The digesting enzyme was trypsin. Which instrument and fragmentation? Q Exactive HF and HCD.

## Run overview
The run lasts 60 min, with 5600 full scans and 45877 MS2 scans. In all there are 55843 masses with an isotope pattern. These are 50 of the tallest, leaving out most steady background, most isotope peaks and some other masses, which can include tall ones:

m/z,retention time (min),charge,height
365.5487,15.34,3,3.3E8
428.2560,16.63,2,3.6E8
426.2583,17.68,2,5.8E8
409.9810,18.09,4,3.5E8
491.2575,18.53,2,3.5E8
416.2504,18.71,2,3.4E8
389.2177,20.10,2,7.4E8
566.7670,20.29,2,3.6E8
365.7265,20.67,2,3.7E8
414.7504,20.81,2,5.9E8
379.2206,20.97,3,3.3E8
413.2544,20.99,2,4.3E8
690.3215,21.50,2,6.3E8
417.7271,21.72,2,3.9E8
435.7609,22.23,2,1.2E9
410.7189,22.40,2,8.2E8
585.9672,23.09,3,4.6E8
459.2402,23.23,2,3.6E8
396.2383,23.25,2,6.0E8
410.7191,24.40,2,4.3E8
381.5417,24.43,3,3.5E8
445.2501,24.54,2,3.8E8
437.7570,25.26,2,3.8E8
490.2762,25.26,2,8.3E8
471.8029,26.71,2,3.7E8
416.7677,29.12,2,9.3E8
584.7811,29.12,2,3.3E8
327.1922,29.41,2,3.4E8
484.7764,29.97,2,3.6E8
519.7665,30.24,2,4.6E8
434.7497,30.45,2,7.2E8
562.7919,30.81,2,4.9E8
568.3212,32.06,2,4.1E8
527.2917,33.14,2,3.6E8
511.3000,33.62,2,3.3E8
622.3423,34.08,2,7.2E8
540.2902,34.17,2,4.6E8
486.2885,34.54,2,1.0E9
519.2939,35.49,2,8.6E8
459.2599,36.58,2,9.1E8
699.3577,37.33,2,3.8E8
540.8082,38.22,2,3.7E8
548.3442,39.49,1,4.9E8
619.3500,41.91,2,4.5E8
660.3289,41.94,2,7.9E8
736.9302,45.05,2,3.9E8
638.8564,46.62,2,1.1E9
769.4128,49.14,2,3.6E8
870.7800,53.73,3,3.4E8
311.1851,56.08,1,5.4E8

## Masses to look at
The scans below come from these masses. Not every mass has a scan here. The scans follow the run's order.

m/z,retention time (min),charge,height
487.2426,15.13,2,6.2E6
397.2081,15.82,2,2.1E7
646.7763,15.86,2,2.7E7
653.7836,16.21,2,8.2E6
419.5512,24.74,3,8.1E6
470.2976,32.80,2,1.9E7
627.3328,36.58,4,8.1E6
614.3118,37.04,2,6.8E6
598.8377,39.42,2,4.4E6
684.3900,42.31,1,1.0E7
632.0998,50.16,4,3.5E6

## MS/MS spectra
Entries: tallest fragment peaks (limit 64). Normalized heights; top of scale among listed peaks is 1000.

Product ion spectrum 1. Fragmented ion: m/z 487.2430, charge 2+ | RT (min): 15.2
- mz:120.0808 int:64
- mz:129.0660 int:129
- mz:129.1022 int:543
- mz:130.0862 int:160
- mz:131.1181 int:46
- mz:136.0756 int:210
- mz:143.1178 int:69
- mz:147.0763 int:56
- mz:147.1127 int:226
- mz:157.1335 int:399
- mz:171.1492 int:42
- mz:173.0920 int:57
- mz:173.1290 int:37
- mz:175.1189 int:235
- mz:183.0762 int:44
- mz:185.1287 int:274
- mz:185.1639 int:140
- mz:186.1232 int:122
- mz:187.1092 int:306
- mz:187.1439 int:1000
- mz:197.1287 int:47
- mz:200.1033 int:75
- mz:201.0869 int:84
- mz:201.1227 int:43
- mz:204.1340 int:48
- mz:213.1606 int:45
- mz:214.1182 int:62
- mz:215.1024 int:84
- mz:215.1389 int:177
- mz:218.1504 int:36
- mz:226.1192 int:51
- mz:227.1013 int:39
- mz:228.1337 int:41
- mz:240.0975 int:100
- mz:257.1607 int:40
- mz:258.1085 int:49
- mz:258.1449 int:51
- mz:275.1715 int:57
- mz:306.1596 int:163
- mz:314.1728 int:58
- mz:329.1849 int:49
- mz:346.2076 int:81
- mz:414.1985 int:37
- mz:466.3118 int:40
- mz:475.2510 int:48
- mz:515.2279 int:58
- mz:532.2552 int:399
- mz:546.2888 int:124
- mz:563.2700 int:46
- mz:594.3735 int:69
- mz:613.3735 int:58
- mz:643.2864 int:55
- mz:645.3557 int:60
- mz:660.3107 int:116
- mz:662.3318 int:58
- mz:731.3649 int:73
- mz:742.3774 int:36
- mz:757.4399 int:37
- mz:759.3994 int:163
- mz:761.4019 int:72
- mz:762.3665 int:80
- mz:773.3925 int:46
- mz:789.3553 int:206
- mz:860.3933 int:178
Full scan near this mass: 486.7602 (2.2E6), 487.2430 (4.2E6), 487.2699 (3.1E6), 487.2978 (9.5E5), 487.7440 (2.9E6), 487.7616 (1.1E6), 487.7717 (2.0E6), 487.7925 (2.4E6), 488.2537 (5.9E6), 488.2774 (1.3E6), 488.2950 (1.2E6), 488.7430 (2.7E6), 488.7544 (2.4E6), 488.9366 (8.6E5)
Match: LAEQPEMR - very strong, 99%
Interpreted peaks:
175.1189 → y1
306.1596 → y2
532.2552 → y4
660.3107 → y5
789.3553 → y6
860.3933 → y7
185.1287 → b2
314.1728 → b3
515.2279 → y4-17
643.2864 → y5-17
157.1335 → a2

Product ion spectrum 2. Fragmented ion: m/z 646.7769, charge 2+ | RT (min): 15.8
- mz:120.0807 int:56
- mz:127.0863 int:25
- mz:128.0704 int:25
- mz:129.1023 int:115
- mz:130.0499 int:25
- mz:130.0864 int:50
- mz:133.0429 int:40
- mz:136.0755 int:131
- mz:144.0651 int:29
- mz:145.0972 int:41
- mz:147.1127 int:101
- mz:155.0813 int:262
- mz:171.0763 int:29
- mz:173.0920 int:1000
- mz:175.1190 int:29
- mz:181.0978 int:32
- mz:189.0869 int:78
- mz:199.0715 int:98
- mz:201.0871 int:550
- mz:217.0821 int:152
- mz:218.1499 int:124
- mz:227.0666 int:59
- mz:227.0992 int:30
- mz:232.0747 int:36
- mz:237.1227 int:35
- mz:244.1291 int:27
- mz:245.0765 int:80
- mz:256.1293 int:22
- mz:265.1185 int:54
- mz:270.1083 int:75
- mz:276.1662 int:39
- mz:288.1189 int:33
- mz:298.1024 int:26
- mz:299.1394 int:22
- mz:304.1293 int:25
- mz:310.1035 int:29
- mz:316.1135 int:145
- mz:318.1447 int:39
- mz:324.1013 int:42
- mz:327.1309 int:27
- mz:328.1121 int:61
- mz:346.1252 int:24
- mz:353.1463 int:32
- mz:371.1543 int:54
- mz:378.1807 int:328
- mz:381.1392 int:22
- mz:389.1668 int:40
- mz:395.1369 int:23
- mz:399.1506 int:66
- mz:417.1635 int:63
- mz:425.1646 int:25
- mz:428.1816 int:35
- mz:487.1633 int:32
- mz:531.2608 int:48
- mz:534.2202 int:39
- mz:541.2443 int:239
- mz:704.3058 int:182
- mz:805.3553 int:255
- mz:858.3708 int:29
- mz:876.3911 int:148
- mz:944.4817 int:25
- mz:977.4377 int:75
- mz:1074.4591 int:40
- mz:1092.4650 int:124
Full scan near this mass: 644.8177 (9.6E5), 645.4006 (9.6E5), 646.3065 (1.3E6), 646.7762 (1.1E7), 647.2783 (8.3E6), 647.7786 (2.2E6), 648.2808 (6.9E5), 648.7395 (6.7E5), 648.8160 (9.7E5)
Match: AEDTATYYC(cam)AK - very strong, 99%
Interpreted peaks:
147.1127 → y1
218.1499 → y2
378.1807 → y3
541.2443 → y4
704.3058 → y5
805.3553 → y6
876.3911 → y7
977.4377 → y8
1092.4650 → y9
201.0871 → b2
316.1135 → b3
417.1635 → b4
129.1023 → y1-18
130.0864 → y1-17
1074.4591 → y9-18
298.1024 → b3-18
399.1506 → b4-18
173.0920 → a2
288.1189 → a3
389.1668 → a4
189.0869 → internal DT-28
199.0715 → internal DT-18
217.0821 → internal DT
227.0666 → internal ED-18
232.0747 → internal C(cam)A
237.1227 → internal TY-28
245.0765 → internal ED
265.1185 → internal TY
299.1394 → internal YY-28
324.1013 → internal YC(cam)
327.1309 → internal YY
328.1121 → internal EDT-18
346.1252 → internal EDT
395.1369 → internal YC(cam)A
428.1816 → internal TYY
487.1633 → internal YYC(cam)
133.0429 → imm C(cam)
136.0755 → imm Y

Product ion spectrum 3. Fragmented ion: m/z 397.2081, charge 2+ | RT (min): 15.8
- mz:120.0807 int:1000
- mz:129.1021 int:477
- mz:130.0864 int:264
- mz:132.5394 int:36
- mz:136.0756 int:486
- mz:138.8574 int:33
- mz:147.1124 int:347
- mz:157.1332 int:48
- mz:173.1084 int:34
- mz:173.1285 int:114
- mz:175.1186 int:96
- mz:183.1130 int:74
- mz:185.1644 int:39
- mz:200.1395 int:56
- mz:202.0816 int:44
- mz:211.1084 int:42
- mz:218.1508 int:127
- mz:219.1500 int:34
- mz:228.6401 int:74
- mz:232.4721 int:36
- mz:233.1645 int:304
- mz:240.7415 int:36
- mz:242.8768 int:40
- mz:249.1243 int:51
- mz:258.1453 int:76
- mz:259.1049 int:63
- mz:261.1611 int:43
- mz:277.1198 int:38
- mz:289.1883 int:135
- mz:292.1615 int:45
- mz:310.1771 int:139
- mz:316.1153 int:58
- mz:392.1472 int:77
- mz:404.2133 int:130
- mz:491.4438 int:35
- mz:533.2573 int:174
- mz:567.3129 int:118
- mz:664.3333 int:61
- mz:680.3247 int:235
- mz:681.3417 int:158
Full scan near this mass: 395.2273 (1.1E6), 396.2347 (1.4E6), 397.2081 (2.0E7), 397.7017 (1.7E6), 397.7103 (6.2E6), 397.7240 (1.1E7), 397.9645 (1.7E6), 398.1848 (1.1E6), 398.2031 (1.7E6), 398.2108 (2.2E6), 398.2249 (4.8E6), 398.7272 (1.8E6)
Match: IFEDAAK - very strong, 99%
Interpreted peaks:
147.1124 → y1
218.1508 → y2
289.1883 → y3
404.2133 → y4
533.2573 → y5
680.3247 → y6
261.1611 → b2
129.1021 → y1-18
130.0864 → y1-17
200.1395 → y2-18
233.1645 → a2
249.1243 → internal FE-28
277.1198 → internal FE
316.1153 → internal EDA
392.1472 → internal FED
120.0807 → imm F

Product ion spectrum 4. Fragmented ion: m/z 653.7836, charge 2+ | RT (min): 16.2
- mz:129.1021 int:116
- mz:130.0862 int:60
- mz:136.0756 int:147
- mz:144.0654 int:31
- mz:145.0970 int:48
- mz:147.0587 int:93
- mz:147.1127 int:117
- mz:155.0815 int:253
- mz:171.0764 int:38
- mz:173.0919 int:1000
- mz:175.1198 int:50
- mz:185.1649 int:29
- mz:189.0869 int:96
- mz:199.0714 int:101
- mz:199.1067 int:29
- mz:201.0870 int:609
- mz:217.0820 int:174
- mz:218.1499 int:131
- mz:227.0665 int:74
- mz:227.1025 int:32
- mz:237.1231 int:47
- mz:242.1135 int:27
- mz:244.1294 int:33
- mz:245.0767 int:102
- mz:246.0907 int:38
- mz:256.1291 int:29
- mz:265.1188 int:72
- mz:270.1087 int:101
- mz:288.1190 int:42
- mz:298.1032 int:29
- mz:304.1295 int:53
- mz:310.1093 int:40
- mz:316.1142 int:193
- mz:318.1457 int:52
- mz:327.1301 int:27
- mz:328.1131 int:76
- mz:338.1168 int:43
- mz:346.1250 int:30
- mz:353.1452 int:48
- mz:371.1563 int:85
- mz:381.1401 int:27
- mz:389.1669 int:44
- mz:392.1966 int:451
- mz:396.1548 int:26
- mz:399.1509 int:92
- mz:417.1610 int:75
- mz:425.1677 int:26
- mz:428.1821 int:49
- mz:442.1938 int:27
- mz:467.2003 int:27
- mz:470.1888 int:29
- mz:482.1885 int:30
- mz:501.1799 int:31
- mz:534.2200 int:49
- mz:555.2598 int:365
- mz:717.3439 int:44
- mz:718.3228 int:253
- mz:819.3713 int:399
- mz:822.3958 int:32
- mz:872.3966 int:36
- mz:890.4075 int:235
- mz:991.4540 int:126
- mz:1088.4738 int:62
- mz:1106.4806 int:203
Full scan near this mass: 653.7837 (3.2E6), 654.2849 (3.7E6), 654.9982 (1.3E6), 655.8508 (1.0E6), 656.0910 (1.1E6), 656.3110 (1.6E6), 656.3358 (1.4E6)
Against scan 2, the neutral mass is about 14.01 Da heavier. The peaks in common include scan 2's b2, b3, b4, y1 and y2. Moved by the same mass: scan 2's y3 to 392.1966, y4 to 555.2598, y5 to 718.3228, y6 to 819.3713, y7 to 890.4075.
Match: AEDTATYYC(pam)AK - strong, 90%
Interpreted peaks:
147.1127 → y1
218.1499 → y2
392.1966 → y3
555.2598 → y4
718.3228 → y5
819.3713 → y6
890.4075 → y7
991.4540 → y8
1106.4806 → y9
201.0870 → b2
316.1142 → b3
417.1610 → b4
129.1021 → y1-18
130.0862 → y1-17
872.3966 → y7-18
1088.4738 → y9-18
298.1032 → b3-18
399.1509 → b4-18
470.1888 → b5-18
173.0919 → a2
288.1190 → a3
389.1669 → a4
189.0869 → internal DT-28
199.0714 → internal DT-18
217.0820 → internal DT
227.0665 → internal ED-18
237.1231 → internal TY-28
245.0767 → internal ED
246.0907 → internal C(pam)A
265.1188 → internal TY
328.1131 → internal EDT-18
338.1168 → internal YC(pam)
346.1250 → internal EDT
428.1821 → internal TYY
501.1799 → internal YYC(pam)
136.0756 → imm Y

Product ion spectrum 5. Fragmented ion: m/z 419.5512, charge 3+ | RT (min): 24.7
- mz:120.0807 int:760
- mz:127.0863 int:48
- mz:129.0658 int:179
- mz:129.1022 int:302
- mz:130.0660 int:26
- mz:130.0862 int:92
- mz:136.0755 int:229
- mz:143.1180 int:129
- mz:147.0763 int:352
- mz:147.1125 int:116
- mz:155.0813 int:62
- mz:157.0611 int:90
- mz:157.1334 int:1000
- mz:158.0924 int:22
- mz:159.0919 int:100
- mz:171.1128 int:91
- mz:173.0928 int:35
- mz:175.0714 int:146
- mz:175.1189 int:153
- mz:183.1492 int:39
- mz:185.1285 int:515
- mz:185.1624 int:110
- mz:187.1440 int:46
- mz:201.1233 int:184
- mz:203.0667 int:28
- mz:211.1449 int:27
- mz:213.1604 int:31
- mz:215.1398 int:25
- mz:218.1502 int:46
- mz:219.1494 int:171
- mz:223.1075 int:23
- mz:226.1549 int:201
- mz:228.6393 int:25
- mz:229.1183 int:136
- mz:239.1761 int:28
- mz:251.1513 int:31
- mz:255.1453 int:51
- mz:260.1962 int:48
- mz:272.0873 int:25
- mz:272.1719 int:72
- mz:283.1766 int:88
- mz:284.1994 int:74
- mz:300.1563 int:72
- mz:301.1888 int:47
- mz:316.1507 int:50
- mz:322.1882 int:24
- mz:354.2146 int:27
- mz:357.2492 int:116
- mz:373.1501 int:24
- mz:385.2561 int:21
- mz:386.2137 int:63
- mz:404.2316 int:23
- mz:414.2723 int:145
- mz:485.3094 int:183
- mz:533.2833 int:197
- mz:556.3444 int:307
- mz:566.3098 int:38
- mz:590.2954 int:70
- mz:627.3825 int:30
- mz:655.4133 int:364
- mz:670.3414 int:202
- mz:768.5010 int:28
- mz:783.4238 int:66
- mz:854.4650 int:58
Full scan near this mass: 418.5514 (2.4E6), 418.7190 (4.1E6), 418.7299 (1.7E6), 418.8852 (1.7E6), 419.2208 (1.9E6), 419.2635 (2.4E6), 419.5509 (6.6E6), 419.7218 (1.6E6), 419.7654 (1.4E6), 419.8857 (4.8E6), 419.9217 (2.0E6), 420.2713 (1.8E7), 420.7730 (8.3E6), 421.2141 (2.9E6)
Match: SSDLALHFNPR - very strong, 99%
Interpreted peaks:
175.1189 → y1
272.1719 → y2
386.2137 → y3
533.2833 → y4
670.3414 → y5
783.4238 → y6
854.4650 → y7
175.0714 → b2
158.0924 → y1-17
255.1453 → y2-17
157.0611 → b2-18
272.0873 → b3-18
147.0763 → a2
300.1563 → internal DLA
316.1507 → internal SDL
322.1882 → internal ALH
120.0807 → imm F

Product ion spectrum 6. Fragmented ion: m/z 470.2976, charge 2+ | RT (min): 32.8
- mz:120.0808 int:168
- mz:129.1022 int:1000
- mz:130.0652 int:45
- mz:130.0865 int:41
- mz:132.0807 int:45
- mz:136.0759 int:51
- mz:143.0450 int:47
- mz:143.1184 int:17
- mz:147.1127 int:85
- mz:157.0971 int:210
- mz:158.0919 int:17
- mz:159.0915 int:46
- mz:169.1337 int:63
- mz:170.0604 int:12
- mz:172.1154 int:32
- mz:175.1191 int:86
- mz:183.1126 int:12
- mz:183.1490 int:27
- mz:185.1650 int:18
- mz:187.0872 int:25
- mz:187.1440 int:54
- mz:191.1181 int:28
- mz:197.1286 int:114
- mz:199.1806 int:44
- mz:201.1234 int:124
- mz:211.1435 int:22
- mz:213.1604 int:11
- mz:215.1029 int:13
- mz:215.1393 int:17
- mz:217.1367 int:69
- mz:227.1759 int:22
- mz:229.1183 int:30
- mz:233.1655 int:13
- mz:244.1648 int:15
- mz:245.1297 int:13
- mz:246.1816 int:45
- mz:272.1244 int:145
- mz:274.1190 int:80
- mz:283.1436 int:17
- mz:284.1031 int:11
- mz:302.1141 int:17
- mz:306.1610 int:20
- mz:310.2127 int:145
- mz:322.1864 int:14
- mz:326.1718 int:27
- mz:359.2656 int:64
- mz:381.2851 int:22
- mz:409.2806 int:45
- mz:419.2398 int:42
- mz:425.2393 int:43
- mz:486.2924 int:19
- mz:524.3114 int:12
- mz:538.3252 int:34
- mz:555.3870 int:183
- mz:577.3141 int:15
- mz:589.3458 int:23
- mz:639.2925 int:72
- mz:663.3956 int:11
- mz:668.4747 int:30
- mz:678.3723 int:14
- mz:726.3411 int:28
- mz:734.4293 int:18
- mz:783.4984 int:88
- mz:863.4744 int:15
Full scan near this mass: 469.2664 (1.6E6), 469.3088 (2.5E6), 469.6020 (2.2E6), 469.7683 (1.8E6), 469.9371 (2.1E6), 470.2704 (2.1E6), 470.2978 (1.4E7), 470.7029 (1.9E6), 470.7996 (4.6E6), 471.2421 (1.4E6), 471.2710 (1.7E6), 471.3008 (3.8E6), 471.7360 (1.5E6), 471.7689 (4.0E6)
Match: GVDIPVLVK - very strong, 99%
Interpreted peaks:
147.1127 → y1
246.1816 → y2
359.2656 → y3
555.3870 → y5
668.4747 → y6
783.4984 → y7
157.0971 → b2
272.1244 → b3
130.0865 → y1-17
129.1022 → a2
169.1337 → internal PV-28
183.1490 → internal IP-28
185.1650 → internal VL-28
197.1286 → internal PV
201.1234 → internal DI-28
211.1435 → internal IP
213.1604 → internal VL
215.1029 → internal VD
229.1183 → internal DI
310.2127 → internal IPV
326.1718 → internal DIP
409.2806 → internal PVLV
425.2393 → internal VDIP

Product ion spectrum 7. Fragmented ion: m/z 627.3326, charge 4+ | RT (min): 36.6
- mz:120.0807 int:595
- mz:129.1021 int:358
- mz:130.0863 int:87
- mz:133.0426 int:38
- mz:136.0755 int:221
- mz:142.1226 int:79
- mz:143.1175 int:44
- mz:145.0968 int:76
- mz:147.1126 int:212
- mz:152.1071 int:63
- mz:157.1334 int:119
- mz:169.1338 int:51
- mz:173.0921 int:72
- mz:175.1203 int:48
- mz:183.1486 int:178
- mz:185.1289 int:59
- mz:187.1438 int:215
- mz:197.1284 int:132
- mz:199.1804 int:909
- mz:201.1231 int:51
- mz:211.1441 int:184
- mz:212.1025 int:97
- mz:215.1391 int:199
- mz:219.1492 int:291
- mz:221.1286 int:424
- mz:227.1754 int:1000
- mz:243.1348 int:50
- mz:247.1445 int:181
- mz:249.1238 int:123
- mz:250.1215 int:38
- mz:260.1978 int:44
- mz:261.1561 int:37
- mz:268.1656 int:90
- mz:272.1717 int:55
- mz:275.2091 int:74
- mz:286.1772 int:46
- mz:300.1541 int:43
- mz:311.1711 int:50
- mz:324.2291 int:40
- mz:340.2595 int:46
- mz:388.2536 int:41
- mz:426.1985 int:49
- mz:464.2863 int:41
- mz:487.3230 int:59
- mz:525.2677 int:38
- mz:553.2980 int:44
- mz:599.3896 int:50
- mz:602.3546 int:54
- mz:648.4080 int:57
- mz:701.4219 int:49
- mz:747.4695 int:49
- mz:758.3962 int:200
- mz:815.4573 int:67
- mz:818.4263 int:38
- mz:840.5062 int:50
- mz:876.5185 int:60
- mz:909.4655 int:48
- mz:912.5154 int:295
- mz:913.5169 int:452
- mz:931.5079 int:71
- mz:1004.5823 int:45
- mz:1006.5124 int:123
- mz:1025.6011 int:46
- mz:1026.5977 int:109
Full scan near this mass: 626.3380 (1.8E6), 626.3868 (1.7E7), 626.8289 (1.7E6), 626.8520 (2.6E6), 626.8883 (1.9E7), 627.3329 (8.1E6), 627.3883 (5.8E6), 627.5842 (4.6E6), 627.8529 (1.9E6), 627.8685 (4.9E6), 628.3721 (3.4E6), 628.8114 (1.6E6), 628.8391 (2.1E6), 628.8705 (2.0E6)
Match: LTALLEAEKGDNDLLNEIYDKK selected as M+1 - strong, 90%
Interpreted peaks:
147.1126 → y1
275.2091 → y2
553.2980 → y4
909.4655 → y7
215.1391 → b2
286.1772 → b3
1026.5977 → b10
129.1021 → y1-18
130.0863 → y1-17
197.1284 → b2-18
268.1656 → b3-18
187.1438 → a2
136.0755 → imm Y

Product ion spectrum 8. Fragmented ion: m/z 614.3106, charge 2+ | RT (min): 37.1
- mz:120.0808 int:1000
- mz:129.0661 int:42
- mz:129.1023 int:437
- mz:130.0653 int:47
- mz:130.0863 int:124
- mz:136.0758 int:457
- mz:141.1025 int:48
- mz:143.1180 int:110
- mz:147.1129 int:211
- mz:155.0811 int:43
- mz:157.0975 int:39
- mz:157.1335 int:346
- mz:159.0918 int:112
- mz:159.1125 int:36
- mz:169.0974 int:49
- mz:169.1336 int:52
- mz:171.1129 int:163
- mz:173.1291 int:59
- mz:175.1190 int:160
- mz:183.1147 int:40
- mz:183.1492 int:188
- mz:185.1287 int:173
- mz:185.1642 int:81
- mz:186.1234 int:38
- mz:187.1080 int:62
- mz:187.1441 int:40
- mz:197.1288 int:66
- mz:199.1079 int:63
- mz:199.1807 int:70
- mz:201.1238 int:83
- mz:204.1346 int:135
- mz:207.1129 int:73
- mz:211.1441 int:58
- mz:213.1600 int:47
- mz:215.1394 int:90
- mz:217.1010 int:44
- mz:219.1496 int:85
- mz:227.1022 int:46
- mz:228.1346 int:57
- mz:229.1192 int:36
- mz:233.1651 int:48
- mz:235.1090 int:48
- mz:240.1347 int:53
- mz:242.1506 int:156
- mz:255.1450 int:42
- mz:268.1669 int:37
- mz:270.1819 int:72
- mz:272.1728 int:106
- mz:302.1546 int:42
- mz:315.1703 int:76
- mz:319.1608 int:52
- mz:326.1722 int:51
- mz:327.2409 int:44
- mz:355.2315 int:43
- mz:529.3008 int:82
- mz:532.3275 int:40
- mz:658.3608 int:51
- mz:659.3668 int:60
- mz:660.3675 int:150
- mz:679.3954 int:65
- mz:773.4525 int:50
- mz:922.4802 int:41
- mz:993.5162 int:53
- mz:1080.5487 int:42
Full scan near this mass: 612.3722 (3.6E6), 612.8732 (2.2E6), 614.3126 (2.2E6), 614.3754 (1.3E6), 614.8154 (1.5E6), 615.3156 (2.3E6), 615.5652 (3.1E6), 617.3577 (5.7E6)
Match: FSANEFFIPR - very strong, 99%
Interpreted peaks:
175.1190 → y1
272.1728 → y2
532.3275 → y4
679.3954 → y5
922.4802 → y7
993.5162 → y8
1080.5487 → y9
235.1090 → b2
255.1450 → y2-17
217.1010 → b2-18
207.1129 → a2
120.0808 → imm F

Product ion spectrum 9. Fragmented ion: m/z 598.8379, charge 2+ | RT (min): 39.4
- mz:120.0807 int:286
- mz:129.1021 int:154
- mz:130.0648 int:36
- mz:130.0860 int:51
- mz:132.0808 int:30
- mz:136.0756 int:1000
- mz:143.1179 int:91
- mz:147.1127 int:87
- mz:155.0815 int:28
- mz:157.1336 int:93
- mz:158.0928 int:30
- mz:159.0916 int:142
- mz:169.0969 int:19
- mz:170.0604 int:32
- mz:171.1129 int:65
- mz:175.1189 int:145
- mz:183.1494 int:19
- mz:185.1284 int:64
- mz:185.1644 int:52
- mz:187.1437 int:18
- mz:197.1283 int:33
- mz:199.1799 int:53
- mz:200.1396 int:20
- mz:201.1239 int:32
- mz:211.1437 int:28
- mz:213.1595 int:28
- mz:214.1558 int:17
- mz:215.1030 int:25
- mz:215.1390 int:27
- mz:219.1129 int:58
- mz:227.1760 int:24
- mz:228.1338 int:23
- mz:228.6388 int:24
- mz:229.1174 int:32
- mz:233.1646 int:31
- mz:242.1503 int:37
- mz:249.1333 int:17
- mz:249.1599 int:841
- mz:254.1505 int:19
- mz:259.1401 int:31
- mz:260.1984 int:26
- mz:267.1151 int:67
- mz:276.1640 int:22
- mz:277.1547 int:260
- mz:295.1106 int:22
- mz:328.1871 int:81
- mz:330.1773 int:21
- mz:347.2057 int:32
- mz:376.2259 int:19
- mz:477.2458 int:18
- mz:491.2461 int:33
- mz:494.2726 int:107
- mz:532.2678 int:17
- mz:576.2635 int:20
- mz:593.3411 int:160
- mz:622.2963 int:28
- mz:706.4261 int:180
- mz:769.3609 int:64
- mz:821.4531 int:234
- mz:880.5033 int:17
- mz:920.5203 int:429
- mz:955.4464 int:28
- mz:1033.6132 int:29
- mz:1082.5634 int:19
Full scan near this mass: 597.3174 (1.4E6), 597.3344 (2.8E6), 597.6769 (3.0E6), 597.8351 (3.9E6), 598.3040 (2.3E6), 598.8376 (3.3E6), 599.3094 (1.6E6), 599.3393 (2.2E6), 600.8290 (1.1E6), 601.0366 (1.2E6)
Match: YIVDIVFATR - very strong, 99%
Interpreted peaks:
175.1189 → y1
276.1640 → y2
347.2057 → y3
494.2726 → y4
593.3411 → y5
706.4261 → y6
821.4531 → y7
920.5203 → y8
1033.6132 → y9
277.1547 → b2
376.2259 → b3
491.2461 → b4
158.0928 → y1-17
330.1773 → y3-17
477.2458 → y4-17
249.1599 → a2
185.1644 → internal IV-28
201.1239 → internal DI-28
213.1595 → internal IV
215.1030 → internal VD
219.1129 → internal FA
229.1174 → internal DI
328.1871 → internal IVD
120.0807 → imm F
136.0756 → imm Y

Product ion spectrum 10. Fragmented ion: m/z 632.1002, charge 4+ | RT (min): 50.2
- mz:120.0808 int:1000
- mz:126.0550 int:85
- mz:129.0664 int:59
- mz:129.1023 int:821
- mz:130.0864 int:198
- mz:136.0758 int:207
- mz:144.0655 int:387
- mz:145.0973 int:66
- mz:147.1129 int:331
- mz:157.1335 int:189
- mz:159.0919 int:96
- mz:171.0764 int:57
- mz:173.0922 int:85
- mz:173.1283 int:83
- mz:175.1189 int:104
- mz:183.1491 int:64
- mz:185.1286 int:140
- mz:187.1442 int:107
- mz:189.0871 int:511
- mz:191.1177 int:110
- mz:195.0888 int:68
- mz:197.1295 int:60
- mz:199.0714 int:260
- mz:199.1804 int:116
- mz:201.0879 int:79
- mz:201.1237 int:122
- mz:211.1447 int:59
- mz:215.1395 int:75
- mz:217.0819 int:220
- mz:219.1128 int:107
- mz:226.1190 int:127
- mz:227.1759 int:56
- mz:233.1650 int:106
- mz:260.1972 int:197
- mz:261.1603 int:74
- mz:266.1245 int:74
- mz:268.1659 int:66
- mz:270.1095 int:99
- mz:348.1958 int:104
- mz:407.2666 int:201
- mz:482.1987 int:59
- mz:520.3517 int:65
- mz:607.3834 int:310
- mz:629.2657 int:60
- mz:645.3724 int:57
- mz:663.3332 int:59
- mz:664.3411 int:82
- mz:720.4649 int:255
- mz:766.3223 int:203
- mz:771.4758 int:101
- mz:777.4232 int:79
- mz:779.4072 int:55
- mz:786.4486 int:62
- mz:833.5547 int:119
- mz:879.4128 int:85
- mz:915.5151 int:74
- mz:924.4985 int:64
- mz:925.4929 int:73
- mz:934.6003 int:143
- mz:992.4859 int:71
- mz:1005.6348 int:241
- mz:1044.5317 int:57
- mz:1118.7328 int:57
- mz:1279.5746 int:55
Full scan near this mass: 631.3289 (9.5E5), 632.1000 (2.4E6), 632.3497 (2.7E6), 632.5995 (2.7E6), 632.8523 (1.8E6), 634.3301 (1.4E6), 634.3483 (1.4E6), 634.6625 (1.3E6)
Match: DTAGHFHLIDGDKIATLISIFLK - very strong, 99%
Interpreted peaks:
147.1129 → y1
260.1972 → y2
407.2666 → y3
520.3517 → y4
607.3834 → y5
720.4649 → y6
833.5547 → y7
934.6003 → y8
1005.6348 → y9
1118.7328 → y10
217.0819 → b2
482.1987 → b5
629.2657 → b6
766.3223 → b7
879.4128 → b8
992.4859 → b9
1279.5746 → b12
129.1023 → y1-18
130.0864 → y1-17
199.0714 → b2-18
270.1095 → b3-18
189.0871 → a2
129.0664 → internal AG
145.0973 → internal TA-28
157.1335 → internal IA-28
173.0922 → internal TA
173.1283 → internal IS-28
185.1286 → internal IA
187.1442 → internal TL-28
195.0888 → internal GH
197.1295 → internal TL-18
199.1804 → internal LI-28
201.1237 → internal IS
215.1395 → internal TL
227.1759 → internal LI
233.1650 → internal IF-28
261.1603 → internal IF
266.1245 → internal AGH
120.0808 → imm F

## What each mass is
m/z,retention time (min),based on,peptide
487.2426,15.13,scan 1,LAEQPEMR
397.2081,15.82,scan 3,IFEDAAK
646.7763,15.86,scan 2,AEDTATYYC(cam)AK
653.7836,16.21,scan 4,AEDTATYYC(pam)AK
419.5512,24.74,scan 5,SSDLALHFNPR
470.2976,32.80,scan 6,GVDIPVLVK
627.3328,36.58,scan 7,LTALLEAEKGDNDLLNEIYDKK selected as M+1
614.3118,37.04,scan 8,FSANEFFIPR
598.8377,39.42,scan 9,YIVDIVFATR
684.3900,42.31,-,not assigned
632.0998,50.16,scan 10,DTAGHFHLIDGDKIATLISIFLK